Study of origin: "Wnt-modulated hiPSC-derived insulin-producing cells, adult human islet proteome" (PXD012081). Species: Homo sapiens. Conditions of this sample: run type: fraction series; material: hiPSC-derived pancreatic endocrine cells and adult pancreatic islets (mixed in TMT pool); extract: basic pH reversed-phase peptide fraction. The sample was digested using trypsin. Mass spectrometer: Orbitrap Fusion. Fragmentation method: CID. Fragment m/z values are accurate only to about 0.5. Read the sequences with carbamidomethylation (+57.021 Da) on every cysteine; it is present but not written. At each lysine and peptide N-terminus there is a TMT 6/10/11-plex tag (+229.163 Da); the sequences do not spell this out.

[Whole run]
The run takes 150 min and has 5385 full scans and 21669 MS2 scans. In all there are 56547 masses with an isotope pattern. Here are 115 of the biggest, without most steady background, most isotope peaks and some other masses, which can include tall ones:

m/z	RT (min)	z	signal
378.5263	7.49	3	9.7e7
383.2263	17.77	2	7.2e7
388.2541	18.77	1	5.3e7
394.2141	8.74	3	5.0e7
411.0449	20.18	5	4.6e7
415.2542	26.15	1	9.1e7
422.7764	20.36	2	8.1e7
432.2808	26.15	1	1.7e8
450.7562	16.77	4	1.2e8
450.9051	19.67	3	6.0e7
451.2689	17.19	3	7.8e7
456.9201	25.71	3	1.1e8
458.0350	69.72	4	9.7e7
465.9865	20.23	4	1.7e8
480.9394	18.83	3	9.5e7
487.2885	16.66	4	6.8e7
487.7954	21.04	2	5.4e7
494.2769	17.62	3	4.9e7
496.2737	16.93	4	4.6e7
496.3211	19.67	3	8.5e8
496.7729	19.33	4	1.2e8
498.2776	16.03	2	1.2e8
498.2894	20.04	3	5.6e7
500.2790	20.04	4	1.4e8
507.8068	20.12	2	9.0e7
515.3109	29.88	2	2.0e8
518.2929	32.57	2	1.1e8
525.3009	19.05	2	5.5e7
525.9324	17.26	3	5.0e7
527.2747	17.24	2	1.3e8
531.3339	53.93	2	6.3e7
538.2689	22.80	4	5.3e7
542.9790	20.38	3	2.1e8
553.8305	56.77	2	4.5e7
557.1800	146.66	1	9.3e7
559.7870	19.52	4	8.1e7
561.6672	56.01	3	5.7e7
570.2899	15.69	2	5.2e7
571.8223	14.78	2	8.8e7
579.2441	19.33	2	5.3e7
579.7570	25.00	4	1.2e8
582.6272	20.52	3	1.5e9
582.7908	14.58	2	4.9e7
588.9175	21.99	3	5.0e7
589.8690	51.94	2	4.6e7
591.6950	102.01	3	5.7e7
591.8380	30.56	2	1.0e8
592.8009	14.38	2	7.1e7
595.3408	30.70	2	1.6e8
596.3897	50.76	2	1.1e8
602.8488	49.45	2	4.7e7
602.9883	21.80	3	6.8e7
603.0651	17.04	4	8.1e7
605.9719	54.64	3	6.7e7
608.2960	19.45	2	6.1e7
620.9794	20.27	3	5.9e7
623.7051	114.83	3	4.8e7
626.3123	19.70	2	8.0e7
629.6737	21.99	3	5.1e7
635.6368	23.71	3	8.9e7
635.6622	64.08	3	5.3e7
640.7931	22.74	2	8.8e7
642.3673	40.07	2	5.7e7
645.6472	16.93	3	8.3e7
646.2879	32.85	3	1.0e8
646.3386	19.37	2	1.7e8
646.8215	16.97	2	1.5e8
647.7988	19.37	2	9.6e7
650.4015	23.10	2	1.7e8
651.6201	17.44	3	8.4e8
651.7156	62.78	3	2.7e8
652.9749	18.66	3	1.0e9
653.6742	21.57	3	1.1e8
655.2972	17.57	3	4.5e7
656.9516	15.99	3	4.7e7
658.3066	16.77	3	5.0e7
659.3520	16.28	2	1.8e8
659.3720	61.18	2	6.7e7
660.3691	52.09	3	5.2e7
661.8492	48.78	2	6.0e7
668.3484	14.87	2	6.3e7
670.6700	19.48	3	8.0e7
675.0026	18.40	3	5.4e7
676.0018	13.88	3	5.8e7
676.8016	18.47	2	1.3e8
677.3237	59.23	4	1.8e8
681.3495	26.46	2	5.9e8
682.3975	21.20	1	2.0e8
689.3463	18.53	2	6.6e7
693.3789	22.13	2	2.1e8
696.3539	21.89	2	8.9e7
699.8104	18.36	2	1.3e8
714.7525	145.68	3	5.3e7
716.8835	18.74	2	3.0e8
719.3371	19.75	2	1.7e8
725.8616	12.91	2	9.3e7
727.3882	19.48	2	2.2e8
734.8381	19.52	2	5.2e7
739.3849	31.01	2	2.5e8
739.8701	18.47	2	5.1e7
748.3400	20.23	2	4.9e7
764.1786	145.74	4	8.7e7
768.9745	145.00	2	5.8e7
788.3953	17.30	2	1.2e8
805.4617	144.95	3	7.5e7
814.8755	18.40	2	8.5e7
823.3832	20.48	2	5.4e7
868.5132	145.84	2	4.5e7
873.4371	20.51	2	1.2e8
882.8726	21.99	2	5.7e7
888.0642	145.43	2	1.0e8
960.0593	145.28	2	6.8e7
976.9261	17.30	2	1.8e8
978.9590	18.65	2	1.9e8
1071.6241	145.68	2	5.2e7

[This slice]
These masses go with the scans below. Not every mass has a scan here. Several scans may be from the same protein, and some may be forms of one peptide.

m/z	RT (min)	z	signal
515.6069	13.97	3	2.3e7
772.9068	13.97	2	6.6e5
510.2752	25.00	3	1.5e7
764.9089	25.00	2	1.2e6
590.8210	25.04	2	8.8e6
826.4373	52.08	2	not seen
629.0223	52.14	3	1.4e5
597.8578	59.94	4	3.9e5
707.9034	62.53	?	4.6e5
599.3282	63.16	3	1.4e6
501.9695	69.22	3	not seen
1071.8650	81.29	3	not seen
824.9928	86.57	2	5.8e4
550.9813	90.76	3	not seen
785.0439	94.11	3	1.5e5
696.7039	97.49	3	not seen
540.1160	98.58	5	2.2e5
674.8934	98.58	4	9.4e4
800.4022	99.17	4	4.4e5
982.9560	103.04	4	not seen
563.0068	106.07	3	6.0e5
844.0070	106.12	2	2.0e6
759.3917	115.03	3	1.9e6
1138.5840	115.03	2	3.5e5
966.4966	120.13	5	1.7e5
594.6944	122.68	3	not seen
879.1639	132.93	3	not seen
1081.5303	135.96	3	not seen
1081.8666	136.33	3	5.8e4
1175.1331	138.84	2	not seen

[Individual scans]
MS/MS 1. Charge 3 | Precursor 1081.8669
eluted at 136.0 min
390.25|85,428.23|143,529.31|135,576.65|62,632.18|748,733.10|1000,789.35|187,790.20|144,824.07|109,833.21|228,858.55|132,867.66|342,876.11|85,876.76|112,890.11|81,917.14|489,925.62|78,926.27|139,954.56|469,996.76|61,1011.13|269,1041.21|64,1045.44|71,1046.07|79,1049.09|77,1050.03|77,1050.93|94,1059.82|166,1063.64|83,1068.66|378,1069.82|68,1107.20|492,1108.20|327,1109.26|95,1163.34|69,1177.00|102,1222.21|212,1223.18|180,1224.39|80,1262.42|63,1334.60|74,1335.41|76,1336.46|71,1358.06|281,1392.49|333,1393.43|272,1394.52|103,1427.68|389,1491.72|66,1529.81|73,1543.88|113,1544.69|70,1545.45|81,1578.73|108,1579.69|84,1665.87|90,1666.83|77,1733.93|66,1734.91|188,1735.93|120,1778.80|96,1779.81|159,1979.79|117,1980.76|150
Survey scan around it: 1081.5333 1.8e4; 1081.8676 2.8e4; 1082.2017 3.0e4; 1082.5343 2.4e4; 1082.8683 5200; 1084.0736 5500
Putative IDs: {"AIDKNFDSDISSVGIDGCWQADSQR isolated at M+1": "98%"}
Protein: E3 ubiquitin-protein transferase RMND5A (RMND5A, Q9H871)
Marked peaks:
ion	m/z
y3	390.25
b3	529.31
b7 2+	632.18
b9 2+	733.10
b10 2+	789.35
y15 2+ or b11 2+	833.21
a4	858.55
b12-H2O 2+	867.66
b12 2+	876.76
y16 2+ or y7	890.11
b13-H2O 2+	917.14
b13 2+	926.27
b14 2+	954.56
b15 2+	1011.13
b16-H2O 2+ or b16-NH3 2+	1059.82
b16 2+	1068.66
y9	1107.20
y9 isotope	1108.20
b18 2+	1177.00
y10	1222.21
y10 isotope	1223.18
b7	1262.42
b20 2+	1334.60
y11	1335.41
y11 isotope	1336.46
y22 2+	1358.06
y12	1392.49
y12 isotope	1393.43
b22 2+	1427.68
y13	1491.72
y14	1578.73
y14 isotope	1579.69
y15	1665.87
y15 isotope	1666.83
b12-H2O	1733.93
y16	1778.80

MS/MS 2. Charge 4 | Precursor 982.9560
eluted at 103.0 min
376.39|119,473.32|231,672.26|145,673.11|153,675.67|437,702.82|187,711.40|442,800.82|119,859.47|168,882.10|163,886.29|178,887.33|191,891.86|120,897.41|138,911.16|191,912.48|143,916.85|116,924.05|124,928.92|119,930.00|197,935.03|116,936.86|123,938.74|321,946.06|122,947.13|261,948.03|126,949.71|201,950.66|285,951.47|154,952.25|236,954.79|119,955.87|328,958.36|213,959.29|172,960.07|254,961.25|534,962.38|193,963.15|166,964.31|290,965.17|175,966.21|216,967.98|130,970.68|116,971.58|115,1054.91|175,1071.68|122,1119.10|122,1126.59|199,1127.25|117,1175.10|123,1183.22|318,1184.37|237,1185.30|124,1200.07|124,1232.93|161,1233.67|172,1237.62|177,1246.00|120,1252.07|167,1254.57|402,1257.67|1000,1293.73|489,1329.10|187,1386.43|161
Putative IDs: {"GTECSFSCNAGEFLDMKDQSCKPCAEGR": "90%"}
Protein: Endosome/lysosome-associated apoptosis and autophagy regulator 1 (ELAPOR1, Q6UXG2)
Marked peaks:
ion	m/z
y6-NH3 or b10 2+	672.26
y10 2+	711.40
y15 2+	1127.25
b18 2+	1254.57
y9 or y18 2+	1293.73
y19 2+	1329.10
y20 2+	1386.43

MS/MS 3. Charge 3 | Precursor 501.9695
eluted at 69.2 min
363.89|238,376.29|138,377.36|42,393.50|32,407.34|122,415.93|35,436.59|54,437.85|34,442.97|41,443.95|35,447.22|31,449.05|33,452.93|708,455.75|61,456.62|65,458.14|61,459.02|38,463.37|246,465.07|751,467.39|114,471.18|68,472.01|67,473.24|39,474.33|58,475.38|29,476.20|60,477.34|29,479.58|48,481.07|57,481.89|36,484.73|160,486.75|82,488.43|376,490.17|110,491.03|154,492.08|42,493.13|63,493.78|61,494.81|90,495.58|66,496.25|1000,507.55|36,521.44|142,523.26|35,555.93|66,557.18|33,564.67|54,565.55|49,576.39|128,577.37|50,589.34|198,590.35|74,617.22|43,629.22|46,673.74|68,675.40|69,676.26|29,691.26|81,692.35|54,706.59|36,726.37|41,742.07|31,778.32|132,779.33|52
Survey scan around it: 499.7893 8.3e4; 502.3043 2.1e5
Putative IDs: {"FVIHSDLSK": "99%"}
Protein: Gamma-tubulin complex component 5 (TUBGCP5, Q96RT8)
Marked peaks:
ion	m/z
b4 2+	363.89
y1	376.29
b5 2+	407.34
y2	463.37
b6 2+	465.07
b2	476.20
prec-H2O 3+	496.25
b7 2+	521.44
y3	576.39
y3 isotope	577.37
b3	589.34
b3 isotope	590.35
y4	691.26
b4	726.37
y5	778.32
y5 isotope	779.33

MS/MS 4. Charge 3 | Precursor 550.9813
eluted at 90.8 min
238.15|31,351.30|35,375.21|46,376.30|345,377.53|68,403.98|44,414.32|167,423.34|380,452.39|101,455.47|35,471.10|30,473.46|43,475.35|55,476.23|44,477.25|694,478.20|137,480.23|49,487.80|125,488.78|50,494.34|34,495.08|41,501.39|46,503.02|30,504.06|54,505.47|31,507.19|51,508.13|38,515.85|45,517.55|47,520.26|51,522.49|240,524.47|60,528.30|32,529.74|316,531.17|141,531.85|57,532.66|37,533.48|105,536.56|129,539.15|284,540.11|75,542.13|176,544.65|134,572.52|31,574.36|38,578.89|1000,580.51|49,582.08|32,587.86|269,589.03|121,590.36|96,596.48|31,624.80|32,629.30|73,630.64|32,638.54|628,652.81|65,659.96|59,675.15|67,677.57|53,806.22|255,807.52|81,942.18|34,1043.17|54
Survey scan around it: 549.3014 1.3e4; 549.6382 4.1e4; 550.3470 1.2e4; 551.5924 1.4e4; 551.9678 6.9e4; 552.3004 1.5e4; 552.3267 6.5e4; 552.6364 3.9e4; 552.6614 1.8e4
Putative IDs: {"VCSVMPASITK": "99%"}
Protein: Proactivator polypeptide-like 1 (PSAPL1, Q6NUJ1)
Marked peaks:
ion	m/z
y1	376.30
y6-H2O 2+	414.32
y6 2+	423.34
b6 2+	452.39
y2	477.25
y2 isotope	478.20
b7 2+	487.80
b8-H2O 2+	522.49
b8 2+	531.17
b9-H2O 2+	578.89
b9 2+	587.86
y3	590.36
b10 2+	638.54
y4	677.57
b5	806.22

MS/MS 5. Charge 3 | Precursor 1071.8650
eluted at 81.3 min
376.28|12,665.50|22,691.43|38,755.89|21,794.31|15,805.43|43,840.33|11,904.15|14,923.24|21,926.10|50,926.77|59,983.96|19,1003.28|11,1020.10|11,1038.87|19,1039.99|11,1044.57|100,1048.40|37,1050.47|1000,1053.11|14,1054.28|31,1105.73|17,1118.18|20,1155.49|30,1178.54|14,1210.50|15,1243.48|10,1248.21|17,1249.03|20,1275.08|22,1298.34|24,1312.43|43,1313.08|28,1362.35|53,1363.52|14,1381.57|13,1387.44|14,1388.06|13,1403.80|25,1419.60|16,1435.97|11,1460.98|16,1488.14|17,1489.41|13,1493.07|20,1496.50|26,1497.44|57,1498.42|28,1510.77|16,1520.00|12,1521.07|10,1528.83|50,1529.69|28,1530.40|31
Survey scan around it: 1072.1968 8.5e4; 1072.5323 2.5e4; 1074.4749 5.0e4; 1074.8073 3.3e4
Putative IDs: {"NM[Oxidation]VGAGEVDEDLEVETKEECEK": "99%"}
Protein: Splicing factor 45 (RBM17, Q96I25)
Marked peaks:
ion	m/z
y7 2+	691.43
y8 2+	755.89
y9 2+	805.43
y5	923.24
y11 2+	926.77
y13 2+	1048.40
b9	1118.18
y15 2+	1155.49
y19 2+	1312.43
b11	1362.35
b11 isotope	1363.52

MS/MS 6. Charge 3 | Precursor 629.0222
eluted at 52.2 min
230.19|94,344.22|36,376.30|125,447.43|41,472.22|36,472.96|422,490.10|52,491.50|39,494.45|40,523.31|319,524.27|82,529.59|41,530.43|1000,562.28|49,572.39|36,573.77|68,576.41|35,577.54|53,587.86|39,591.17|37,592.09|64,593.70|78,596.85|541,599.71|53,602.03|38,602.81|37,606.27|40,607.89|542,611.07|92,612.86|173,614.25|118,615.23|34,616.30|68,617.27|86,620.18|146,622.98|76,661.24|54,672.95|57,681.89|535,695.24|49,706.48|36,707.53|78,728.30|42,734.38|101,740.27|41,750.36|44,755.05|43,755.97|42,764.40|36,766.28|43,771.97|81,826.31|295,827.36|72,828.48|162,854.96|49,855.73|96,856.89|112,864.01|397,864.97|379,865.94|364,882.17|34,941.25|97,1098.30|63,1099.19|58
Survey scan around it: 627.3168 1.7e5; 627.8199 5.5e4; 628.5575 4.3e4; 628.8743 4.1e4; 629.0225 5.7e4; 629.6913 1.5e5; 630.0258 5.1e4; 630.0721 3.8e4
Putative IDs: {"LEKDDSTDFK": "99%"}
Protein: Protein phosphatase 1 regulatory subunit 12A (PPP1R12A, O14974)
Marked peaks:
ion	m/z
y1	376.30
b2	472.22
b4 2+	472.96
y2	523.31
y2 isotope	524.27
b5 2+	530.43
b6 2+	573.77
y3-H2O	620.18
b8 2+	681.89
y8 2+	707.53
y9 2+	771.97
y5	826.31
y5 isotope	827.36
y6	941.25

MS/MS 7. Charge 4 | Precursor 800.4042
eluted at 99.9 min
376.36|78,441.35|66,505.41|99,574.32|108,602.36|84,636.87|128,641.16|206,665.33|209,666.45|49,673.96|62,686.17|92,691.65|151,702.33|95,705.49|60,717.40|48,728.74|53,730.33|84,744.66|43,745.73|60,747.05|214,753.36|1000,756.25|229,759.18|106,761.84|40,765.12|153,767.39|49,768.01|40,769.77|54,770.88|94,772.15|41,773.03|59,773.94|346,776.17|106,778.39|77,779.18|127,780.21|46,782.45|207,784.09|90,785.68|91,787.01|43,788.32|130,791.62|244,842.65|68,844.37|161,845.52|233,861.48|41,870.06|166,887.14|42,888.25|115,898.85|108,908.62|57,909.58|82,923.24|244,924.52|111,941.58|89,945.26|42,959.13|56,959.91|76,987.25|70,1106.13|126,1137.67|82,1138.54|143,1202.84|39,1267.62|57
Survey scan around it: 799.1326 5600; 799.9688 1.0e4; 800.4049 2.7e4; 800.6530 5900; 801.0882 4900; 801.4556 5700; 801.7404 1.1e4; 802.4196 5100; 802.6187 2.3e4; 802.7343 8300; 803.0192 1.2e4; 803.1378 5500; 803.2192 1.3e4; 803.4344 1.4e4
Putative IDs: {"NMVGAGEVDEDLEVETKEECEK isolated at M+1": "99%"}
Protein: Splicing factor 45 (RBM17, Q96I25)
Marked peaks:
ion	m/z
b3	574.32
y3	665.33
y3 isotope	666.45
b5	702.33
b12 2+	730.33
b6	759.18
y15 3+	770.88
y4-H2O	776.17
b13-H2O 2+	785.68
b14 2+	844.37
b7	888.25
y5	923.24
b8	987.25
y14 2+	1106.13
b17 2+	1138.54

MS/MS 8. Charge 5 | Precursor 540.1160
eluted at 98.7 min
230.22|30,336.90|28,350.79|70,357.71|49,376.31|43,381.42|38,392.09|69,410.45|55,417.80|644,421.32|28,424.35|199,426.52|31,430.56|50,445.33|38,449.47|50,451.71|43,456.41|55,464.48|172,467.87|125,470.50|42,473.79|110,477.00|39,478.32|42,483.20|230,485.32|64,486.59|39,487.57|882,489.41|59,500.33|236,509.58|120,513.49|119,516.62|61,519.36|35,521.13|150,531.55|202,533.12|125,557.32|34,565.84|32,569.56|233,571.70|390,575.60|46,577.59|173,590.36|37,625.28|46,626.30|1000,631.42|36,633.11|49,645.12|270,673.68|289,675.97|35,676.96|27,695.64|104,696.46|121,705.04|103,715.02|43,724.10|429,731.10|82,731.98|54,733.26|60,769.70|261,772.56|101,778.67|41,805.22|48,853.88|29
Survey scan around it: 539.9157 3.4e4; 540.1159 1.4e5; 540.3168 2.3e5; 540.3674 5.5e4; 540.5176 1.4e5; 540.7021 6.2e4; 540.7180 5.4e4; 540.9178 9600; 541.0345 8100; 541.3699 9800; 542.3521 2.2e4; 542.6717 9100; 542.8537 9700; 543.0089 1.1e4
Putative IDs: {"WAEKPAFGTPLEEHLKR": "99%"}
Protein: Rho GTPase-activating protein 17 (ARHGAP17, Q68EM7)
Marked peaks:
ion	m/z
y8 3+	417.80
b4 2+	487.57
y6 2+	521.13
b6 2+	571.70
y7 2+	577.59
y8 2+	626.30
b7 2+	645.12
b8 2+	673.68
y10 2+	705.04
b9 2+	724.10
b10 2+	772.56
y11 2+	778.67

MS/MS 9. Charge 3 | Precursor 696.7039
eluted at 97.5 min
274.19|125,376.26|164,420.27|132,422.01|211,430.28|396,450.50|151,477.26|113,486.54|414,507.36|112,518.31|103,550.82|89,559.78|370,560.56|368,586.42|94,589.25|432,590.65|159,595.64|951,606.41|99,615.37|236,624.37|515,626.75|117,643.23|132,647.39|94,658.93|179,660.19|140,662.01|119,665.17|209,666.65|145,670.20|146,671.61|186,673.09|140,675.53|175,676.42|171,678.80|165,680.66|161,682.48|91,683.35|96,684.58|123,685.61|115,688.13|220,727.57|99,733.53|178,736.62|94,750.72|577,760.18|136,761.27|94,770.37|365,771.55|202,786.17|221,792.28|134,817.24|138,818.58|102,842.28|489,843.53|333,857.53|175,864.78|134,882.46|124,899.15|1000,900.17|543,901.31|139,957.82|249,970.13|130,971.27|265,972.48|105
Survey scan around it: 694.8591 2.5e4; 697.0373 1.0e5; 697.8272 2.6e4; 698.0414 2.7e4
Putative IDs: {"SIPSGVSGGFAGPGVAEDVR": "99%"}
Protein: Microtubule cross-linking factor 1 (MTCL1, Q9Y4B5)
Marked peaks:
ion	m/z
y2	274.19
b2	430.28
y4	518.31
b10 2+ or y11 2+	559.78
y5	589.25
b11 2+	595.64
y6	688.13
b15 2+	750.72
b6	770.37
b6 isotope	771.55
b16 2+	786.17
y8	842.28
b7	857.53
y9 or b18-H2O 2+	899.15

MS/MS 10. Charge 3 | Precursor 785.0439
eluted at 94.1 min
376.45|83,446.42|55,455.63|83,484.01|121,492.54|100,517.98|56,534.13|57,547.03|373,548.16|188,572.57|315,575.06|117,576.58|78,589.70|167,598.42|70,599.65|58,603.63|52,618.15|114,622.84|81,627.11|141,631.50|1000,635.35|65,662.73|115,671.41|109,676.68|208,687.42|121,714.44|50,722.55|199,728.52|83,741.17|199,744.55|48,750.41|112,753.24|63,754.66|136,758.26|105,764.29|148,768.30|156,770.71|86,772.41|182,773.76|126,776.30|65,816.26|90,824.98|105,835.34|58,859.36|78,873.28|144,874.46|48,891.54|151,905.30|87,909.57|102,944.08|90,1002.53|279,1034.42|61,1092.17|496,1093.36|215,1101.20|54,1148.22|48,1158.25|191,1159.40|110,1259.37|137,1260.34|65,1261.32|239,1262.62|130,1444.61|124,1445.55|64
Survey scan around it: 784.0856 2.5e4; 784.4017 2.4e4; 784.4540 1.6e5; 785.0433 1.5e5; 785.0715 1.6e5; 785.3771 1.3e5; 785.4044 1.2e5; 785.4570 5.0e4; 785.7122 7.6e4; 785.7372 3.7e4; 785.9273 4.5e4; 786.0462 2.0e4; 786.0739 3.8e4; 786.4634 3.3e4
Putative IDs: {"QAM[Oxidation]SLEENLPCISCVSNR": "99%"}
Protein: Plexin-B2 (PLXNB2, O15031)
Marked peaks:
ion	m/z
y9 2+	547.03
y10 2+	603.63
b9 2+	631.50
b5-H2O	758.26
b5	776.30
b12 2+	816.26
y7	835.34
b6	905.30
b7	1034.42
y9	1092.17
y9 isotope	1093.36
b8	1148.22
b9	1261.32

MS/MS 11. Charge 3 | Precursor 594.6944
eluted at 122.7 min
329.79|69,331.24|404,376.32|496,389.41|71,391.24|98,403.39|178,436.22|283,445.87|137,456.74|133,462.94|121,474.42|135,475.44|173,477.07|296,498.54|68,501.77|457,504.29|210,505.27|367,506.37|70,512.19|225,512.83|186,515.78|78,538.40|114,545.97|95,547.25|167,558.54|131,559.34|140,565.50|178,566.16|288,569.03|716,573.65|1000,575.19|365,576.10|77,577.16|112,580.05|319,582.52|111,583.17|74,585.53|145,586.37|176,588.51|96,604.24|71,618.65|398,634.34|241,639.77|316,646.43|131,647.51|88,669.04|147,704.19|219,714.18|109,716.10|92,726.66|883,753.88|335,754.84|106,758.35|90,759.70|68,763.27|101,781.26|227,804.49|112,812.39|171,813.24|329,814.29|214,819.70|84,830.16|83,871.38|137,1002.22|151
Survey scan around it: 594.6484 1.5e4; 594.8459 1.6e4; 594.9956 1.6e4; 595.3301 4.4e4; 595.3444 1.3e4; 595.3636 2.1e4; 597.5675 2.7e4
Putative IDs: {"KAFFALVTN[Deamidated]GVR": "99%"}
Protein: 5'-AMP-activated protein kinase subunit gamma-1 (PRKAG1, P54619)
Marked peaks:
ion	m/z
b2 2+	329.79
y3	331.24
b3 2+	403.39
b4 2+	477.07
y5	547.25
a1	559.34
b6 2+	569.03
b7 2+	618.65
y6	646.43
b8 2+	669.04
b9 2+	726.66
b11 2+	804.49

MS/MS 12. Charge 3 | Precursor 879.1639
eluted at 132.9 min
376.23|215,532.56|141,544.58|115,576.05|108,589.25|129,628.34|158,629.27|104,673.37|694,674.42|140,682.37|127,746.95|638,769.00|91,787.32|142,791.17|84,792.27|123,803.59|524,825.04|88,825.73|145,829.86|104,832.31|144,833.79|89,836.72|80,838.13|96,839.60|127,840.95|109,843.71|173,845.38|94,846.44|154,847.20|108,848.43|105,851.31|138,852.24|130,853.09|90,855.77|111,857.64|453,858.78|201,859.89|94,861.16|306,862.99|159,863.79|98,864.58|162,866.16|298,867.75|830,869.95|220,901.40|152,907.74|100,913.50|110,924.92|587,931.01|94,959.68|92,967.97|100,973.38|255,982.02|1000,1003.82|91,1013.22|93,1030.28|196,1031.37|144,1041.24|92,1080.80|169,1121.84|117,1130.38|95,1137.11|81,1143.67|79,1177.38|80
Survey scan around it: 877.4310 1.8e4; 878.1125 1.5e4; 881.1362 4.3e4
Putative IDs: {"KGFSEGLWEIENNPTVK": "99%"}
Protein: Hepatoma-derived growth factor (HDGF, P51858)
Marked peaks:
ion	m/z
y1	376.23
b7 2+	589.25
y4	673.37
y4 isotope	674.42
b8 2+	682.37
b9 2+	746.95
y5	787.32
b10 2+	803.59
b11 2+	867.75
y6	901.40
b12 2+	924.92
b13 2+	982.02
y7 or b14 2+	1030.28
y8	1143.67

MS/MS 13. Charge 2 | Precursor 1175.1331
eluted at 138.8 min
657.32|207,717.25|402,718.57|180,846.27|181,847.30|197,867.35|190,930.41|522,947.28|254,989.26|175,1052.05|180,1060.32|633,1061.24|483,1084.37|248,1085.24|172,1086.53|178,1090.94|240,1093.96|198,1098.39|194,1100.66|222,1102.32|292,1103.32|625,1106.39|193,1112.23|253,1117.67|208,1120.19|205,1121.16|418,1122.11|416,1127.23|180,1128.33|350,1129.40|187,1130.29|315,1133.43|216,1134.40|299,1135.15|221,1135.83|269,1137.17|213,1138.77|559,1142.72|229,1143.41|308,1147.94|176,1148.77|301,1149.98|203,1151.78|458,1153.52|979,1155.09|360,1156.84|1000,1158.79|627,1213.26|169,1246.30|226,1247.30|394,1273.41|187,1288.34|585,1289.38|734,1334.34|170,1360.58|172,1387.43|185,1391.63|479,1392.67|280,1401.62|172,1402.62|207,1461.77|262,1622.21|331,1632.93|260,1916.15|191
Putative IDs: {"LAENACTLADLTEGQVGK isolated at M+1": "85%", "another sequence or form": "15%"}
Protein: DNA-directed RNA polymerase III subunit RPC4 (POLR3D, P05423)
Marked peaks:
ion	m/z
b4	657.32
y5	717.25
y6	846.27
y7	947.28
b7	989.26
y8	1060.32
y8 isotope	1061.24
b8-H2O	1084.37
b8	1102.32
y10	1246.30
b10	1288.34
b11	1401.62

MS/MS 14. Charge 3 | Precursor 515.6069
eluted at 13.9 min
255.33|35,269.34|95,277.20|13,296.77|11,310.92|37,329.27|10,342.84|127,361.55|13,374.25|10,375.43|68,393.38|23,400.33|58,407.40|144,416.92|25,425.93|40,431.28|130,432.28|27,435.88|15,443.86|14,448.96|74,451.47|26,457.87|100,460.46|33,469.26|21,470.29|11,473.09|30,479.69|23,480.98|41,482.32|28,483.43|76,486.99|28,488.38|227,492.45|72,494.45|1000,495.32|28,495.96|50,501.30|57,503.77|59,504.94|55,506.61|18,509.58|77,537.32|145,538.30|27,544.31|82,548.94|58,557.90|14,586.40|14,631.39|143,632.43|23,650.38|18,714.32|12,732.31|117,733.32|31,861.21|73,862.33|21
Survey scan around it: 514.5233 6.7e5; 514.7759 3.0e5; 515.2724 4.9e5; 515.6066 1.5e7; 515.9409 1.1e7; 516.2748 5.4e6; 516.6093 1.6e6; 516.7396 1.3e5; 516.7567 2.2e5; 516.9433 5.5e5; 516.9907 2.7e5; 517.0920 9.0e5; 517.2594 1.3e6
Putative IDs: {"VAHM[Oxidation]ETSLGQAR": "99%"}
Protein: Nestin (NES, P48681)
Marked peaks:
ion	m/z
b3 2+	269.34
b1	329.27
b4 2+	342.84
b2	400.33
b5 2+	407.40
y4	431.28
y4 isotope	432.28
b6 2+	457.87
b7 2+	501.30
b3	537.32
b3 isotope	538.30
y5	544.31
y6	631.39
y6 isotope	632.43
y7	732.31
y7 isotope	733.32

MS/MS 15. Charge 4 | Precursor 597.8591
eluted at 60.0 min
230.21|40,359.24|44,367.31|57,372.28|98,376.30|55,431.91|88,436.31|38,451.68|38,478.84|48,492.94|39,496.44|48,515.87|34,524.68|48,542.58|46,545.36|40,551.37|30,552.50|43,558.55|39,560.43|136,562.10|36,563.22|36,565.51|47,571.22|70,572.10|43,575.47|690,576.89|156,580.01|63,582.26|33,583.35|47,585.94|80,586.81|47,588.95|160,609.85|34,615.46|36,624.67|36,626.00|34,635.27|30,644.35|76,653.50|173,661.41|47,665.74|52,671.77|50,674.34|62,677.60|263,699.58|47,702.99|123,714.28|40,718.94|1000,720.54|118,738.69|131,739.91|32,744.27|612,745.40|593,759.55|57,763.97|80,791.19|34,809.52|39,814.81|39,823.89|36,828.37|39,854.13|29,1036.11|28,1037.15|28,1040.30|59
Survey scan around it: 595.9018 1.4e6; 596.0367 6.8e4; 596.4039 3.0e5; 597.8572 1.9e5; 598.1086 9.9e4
Putative IDs: {"ELRDQIVSVQEEKK": "99%"}
Protein: Shootin-1 (SHTN1, A0MZ66)
Marked peaks:
ion	m/z
b4 2+	372.28
y1	376.30
y3 2+	431.91
y5 2+	560.43
b8-H2O 2+	576.89
b8 2+	585.94
y7 2+	653.50
y13 3+	677.60
b10 2+	699.58
y8 2+	702.99
y9 2+	759.55
b11 2+	763.97

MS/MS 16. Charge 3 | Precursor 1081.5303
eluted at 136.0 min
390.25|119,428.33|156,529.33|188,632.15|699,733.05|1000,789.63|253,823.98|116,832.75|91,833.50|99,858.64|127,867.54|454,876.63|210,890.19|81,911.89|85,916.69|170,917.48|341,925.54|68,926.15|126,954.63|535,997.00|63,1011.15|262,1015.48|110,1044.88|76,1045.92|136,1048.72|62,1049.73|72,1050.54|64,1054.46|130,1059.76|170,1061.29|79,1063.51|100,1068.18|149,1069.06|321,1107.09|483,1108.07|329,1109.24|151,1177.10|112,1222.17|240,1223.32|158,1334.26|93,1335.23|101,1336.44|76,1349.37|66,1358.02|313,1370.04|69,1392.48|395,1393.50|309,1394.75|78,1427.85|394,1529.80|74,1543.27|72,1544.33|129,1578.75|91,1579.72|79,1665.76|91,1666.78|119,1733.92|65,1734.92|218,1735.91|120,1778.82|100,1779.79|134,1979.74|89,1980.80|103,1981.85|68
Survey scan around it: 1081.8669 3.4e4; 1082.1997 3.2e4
Putative IDs: {"AIDKNFDSDISSVGIDGCWQADSQR": "99%"}
Protein: E3 ubiquitin-protein transferase RMND5A (RMND5A, Q9H871)
Marked peaks:
ion	m/z
y3	390.25
b3	529.33
b7 2+	632.15
b9 2+	733.05
y14 2+ or b10 2+	789.63
b11 2+	832.75
y15 2+	833.50
b12-H2O 2+	867.54
b12 2+	876.63
y7	890.19
b13-NH3 2+ or b13-H2O 2+	917.48
b13 2+	926.15
b14 2+	954.63
b15 2+	1011.15
y19 2+	1048.72
b16-H2O 2+ or b16-NH3 2+	1059.76
b16 2+	1069.06
y9	1107.09
y9 isotope	1108.07
b18 2+	1177.10
y10	1222.17
y10 isotope	1223.32
b20 2+	1334.26
y11	1335.23
y22 2+	1358.02
b21 2+	1370.04
y12	1392.48
y12 isotope	1393.50
y14	1578.75
y14 isotope	1579.72
y15	1665.76
b12-H2O	1733.92
y16	1778.82
y16 isotope	1779.79

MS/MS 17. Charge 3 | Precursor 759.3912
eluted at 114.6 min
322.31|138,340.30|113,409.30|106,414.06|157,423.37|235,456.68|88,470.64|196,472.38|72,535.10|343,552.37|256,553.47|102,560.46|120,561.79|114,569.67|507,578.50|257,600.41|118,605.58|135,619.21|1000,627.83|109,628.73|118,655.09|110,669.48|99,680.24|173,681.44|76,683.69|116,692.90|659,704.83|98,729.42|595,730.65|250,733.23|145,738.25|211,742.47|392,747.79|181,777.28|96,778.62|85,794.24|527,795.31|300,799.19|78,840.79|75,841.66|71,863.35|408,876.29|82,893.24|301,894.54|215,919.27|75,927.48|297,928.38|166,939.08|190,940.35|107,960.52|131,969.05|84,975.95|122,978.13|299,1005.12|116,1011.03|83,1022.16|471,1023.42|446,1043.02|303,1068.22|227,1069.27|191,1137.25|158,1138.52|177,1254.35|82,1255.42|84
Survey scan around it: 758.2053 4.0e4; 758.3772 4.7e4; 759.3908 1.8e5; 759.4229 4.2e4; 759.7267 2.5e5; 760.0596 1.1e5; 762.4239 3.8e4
Putative IDs: {"EIQEPLESVEVNQETFR": "99%"}
Protein: Nestin (NES, P48681)
Marked peaks:
ion	m/z
b2	472.38
y4-NH3 or b7 2+	535.10
y4 or y9-H2O 2+	552.37
b8 2+	578.50
b9 2+	627.83
y11 2+	669.48
y5	680.24
b4	729.42
y6-NH3	777.28
y6	794.24
y6 isotope	795.31
b12 2+	799.19
b13 2+	863.35
y7-NH3	876.29
y7	893.24
b14 2+	927.48
b15-H2O 2+	969.05
b15 2+	978.13
y8	1022.16
b9	1254.35

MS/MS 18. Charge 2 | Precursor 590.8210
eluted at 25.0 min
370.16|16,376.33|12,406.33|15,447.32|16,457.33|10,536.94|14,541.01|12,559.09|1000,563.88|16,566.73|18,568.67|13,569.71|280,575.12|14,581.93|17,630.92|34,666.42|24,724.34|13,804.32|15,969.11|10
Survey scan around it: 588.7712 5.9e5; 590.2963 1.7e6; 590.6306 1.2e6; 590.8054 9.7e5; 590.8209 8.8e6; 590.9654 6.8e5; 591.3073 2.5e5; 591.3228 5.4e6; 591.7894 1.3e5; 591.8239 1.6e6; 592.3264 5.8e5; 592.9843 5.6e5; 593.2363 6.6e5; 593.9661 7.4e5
Putative IDs: {"M[Oxidation]FVTPGAGR": "90%"}
Protein: Dihydropyrimidinase-related protein 4 (DPYSL4, O14531)
Marked peaks: -

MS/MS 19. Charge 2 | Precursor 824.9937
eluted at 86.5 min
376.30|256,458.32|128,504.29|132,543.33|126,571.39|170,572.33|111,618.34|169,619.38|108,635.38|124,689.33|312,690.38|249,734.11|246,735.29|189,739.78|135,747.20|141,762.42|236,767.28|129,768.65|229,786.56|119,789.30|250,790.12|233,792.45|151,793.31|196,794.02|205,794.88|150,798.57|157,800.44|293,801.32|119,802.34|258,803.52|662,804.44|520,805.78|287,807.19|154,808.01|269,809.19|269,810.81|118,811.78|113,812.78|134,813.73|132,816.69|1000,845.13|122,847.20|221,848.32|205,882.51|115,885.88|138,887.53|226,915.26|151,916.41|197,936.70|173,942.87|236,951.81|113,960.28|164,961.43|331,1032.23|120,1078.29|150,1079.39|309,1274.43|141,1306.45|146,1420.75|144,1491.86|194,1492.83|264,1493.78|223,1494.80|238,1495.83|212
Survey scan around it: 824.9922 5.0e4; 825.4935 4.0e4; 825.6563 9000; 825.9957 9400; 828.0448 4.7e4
Putative IDs: {"NGGIYLLANQK": "99%"}
Protein: Glutamine-dependent NAD(+) synthetase (NADSYN1, Q6IA69)
Marked peaks:
ion	m/z
y1	376.30
b3 or y6 2+	458.32
y2	504.29
a4	543.33
b4	571.39
y3	618.34
y4	689.33
b5	734.11
y5	802.34
prec-NH3 2+	816.69
b6	847.20
y6	915.26
b7	960.28

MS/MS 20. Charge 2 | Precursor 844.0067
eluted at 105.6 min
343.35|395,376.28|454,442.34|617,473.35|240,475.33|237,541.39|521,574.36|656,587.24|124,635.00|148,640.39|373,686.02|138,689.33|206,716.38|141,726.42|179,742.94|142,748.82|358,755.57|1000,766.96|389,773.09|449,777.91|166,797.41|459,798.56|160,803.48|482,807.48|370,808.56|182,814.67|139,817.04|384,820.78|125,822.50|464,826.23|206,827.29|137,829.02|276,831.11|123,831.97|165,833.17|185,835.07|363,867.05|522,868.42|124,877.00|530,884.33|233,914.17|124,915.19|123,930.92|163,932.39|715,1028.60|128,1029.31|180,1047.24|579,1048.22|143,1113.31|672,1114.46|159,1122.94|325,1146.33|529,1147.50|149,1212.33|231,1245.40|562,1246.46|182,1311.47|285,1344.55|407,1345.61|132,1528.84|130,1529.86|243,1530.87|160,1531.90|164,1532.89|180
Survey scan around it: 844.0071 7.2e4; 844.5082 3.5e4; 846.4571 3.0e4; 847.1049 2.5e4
Putative IDs: {"LVVVDENDVVK": "99%"}
Protein: 5'-AMP-activated protein kinase subunit gamma-1 (PRKAG1, P54619)
Marked peaks:
ion	m/z
b1	343.35
y1	376.28
b2	442.34
y2	475.33
b3	541.39
y3	574.36
b4	640.39
y4	689.33
b5	755.57
y5	803.48
prec-H2O 2+	835.07
b6	884.33
y6	932.39
y7	1047.24
y7 isotope	1048.22
b8	1113.31
b8 isotope	1114.46
y8	1146.33
y8 isotope	1147.50
y9	1245.40
y9 isotope	1246.46
b10	1311.47
y10	1344.55
y10 isotope	1345.61

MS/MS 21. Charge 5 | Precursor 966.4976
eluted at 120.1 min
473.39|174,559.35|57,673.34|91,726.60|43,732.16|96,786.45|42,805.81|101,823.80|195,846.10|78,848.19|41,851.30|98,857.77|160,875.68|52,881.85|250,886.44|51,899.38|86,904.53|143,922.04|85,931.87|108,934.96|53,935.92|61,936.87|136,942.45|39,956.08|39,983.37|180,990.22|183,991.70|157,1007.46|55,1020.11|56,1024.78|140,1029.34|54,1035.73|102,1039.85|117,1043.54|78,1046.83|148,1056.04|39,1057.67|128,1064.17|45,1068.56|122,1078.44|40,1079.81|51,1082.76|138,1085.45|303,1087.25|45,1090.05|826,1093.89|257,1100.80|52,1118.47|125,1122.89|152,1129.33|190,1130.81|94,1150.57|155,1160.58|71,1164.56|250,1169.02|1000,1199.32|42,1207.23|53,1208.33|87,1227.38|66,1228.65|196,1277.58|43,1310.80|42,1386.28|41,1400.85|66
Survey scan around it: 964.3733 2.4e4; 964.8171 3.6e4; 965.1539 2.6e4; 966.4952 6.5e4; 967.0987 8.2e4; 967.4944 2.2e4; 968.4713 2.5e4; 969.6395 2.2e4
Putative IDs: {"EAENPEGEEKEAATLEVERPLPM[Oxidation]EVEKNSTPSEPGSGR isolated at M+2": "55%", "EAENPEGEEKEAATLEVERP[Oxidation]LPMEVEKNSTPSEPGSGR isolated at M+2": "5%", "EAENPEGEEKEAATLEVERPLP[Oxidation]MEVEKNSTPSEPGSGR isolated at M+2": "5%", "EAENPEGEEKEAATLEVERPLPM[Oxidation]EVEKN[Deamidated]STPSEPGSGR isolated at M+1": "5%", "another sequence or form": "30%"}
Protein: Hepatoma-derived growth factor (HDGF, P51858), if the peptide is right
Marked peaks for the leading candidate:
ion	m/z
y5	473.39
b3	559.35
b4	673.34
b19 3+	857.77
b12 2+	886.44
b6	899.38
b13 2+	922.04
b8-NH3	1068.56
b8	1085.45
b16 2+	1093.89
y19 2+	1129.33
y20 2+	1207.23

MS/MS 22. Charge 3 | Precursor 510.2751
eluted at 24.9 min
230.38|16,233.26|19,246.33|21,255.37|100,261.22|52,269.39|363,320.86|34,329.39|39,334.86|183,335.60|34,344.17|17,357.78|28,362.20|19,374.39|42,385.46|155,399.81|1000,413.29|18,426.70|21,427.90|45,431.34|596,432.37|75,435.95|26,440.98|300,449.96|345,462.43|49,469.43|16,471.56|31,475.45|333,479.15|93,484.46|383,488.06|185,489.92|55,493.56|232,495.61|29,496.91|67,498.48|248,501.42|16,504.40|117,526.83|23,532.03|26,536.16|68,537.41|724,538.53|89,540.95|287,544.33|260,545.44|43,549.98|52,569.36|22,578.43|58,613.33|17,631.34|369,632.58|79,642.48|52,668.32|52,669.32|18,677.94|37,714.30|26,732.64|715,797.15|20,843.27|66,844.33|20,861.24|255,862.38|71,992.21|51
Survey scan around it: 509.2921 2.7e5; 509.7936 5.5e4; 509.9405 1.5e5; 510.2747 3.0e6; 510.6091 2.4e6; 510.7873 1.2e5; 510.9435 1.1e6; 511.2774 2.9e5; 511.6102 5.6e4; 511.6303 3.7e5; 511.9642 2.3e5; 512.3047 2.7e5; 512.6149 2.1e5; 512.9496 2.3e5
Relative to scan 14, this peptide measures about 16.00 Da lighter. Recurring here: scan 14's b1, b3, b3 2+, y5, y6 and y7. Moved by the same mass, divided by the ion's charge: that scan's b4 2+ to 334.86, b6 2+ to 449.96, b7 2+ to 493.56.
Putative IDs: {"VAHMETSLGQAR": "99%"}
Protein: Nestin (NES, P48681)
Marked peaks:
ion	m/z
y2	246.33
b3 2+	269.39
b1	329.39
b4 2+	334.86
y3	374.39
y4 or y8 2+	431.34
b6-H2O 2+	440.98
b6 2+	449.96
b7-H2O 2+	484.46
y9-H2O 2+ or y9-NH3 2+	488.06
b7 2+	493.56
y9 2+	496.91
prec-H2O 3+	504.40
b3	537.41
b3 isotope	538.53
b8-H2O 2+	540.95
y5	544.33
y5 isotope	545.44
b8 2+	549.98
b9 2+	578.43
y6	631.34
b10 2+	642.48
b4	668.32
b4 isotope	669.32
b11 2+	677.94
y7	732.64
y8	861.24
y8 isotope	862.38

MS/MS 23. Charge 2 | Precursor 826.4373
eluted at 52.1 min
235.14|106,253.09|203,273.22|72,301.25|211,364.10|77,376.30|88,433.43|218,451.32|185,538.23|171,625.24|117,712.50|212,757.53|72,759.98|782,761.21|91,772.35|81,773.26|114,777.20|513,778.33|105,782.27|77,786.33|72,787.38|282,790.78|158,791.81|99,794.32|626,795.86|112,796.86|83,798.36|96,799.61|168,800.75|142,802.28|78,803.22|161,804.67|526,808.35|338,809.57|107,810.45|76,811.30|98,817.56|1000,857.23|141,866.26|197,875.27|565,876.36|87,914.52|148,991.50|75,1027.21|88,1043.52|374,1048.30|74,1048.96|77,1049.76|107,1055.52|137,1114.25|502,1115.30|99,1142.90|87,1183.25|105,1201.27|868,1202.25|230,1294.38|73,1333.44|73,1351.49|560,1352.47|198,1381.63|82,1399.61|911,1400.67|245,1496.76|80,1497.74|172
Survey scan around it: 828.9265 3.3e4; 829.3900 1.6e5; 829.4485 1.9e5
Putative IDs: {"APGGLSYPAASPTPH": "99%"}
Protein: Protein YIF1B (YIF1B, Q5BJH7)
Marked peaks:
ion	m/z
y2-H2O	235.14
y2	253.09
a1	273.22
b1	301.25
y4	451.32
y5	538.23
b5	625.24
b6	712.50
y8	777.20
y8 isotope	778.33
prec-H2O 2+	817.56
b7	875.27
b7 isotope	876.36
y10	1027.21
b9	1043.52
b10	1114.25
b10 isotope	1115.30
b11	1201.27
b11 isotope	1202.25
y14-H2O	1333.44
y14	1351.49
y14 isotope	1352.47
b13-H2O	1381.63
b13	1399.61
b13 isotope	1400.67
b14	1496.76

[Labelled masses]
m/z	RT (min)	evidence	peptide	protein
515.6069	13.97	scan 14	VAHM[Oxidation]ETSLGQAR	NES
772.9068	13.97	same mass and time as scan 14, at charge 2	VAHM[Oxidation]ETSLGQAR	NES
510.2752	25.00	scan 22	VAHMETSLGQAR	NES
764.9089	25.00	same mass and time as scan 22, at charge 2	VAHMETSLGQAR	NES
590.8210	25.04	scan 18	M[Oxidation]FVTPGAGR	DPYSL4
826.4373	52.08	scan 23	APGGLSYPAASPTPH	YIF1B
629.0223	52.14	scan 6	LEKDDSTDFK	PPP1R12A
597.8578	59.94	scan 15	ELRDQIVSVQEEKK	SHTN1
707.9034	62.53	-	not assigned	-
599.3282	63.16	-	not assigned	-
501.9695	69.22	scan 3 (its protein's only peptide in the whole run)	FVIHSDLSK	TUBGCP5 (rests on one peptide)
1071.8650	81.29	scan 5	NM[Oxidation]VGAGEVDEDLEVETKEECEK	RBM17
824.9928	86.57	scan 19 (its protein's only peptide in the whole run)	NGGIYLLANQK	NADSYN1 (rests on one peptide)
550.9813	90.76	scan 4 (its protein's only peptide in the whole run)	VCSVMPASITK	PSAPL1 (rests on one peptide)
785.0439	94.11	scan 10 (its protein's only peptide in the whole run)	QAM[Oxidation]SLEENLPCISCVSNR	PLXNB2 (rests on one peptide)
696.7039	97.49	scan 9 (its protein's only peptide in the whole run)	SIPSGVSGGFAGPGVAEDVR	MTCL1 (rests on one peptide)
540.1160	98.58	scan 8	WAEKPAFGTPLEEHLKR	ARHGAP17
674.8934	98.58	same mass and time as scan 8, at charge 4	WAEKPAFGTPLEEHLKR	ARHGAP17
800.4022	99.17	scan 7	NMVGAGEVDEDLEVETKEECEK isolated at M+1	RBM17
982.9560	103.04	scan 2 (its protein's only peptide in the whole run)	GTECSFSCNAGEFLDMKDQSCKPCAEGR	ELAPOR1 (rests on one peptide)
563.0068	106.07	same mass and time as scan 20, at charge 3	LVVVDENDVVK	PRKAG1
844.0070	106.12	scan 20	LVVVDENDVVK	PRKAG1
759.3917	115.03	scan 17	EIQEPLESVEVNQETFR	NES
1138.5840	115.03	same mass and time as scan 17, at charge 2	EIQEPLESVEVNQETFR	NES
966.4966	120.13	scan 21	EAENPEGEEKEAATLEVERPLPM[Oxidation]EVEKNSTPSEPGSGR isolated at M+2 (uncertain)	HDGF, if the peptide is right
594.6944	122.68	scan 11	KAFFALVTN[Deamidated]GVR	PRKAG1
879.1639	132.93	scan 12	KGFSEGLWEIENNPTVK	HDGF
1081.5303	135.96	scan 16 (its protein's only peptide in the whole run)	AIDKNFDSDISSVGIDGCWQADSQR	RMND5A (rests on one peptide)
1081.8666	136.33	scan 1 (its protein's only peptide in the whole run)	AIDKNFDSDISSVGIDGCWQADSQR isolated at M+1	RMND5A (rests on one peptide)
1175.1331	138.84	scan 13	LAENACTLADLTEGQVGK isolated at M+1	POLR3D

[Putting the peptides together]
- Scans 11 and 20: 2 peptides of 5'-AMP-activated protein kinase subunit gamma-1 (PRKAG1, P54619). These scans cover residues 59-70 and 300-310 of its 331 residues.
- Scans 14, 17 and 22: 2 peptides of Nestin (NES, P48681). These scans cover residues 197-208 and 866-882 of its 1621 residues.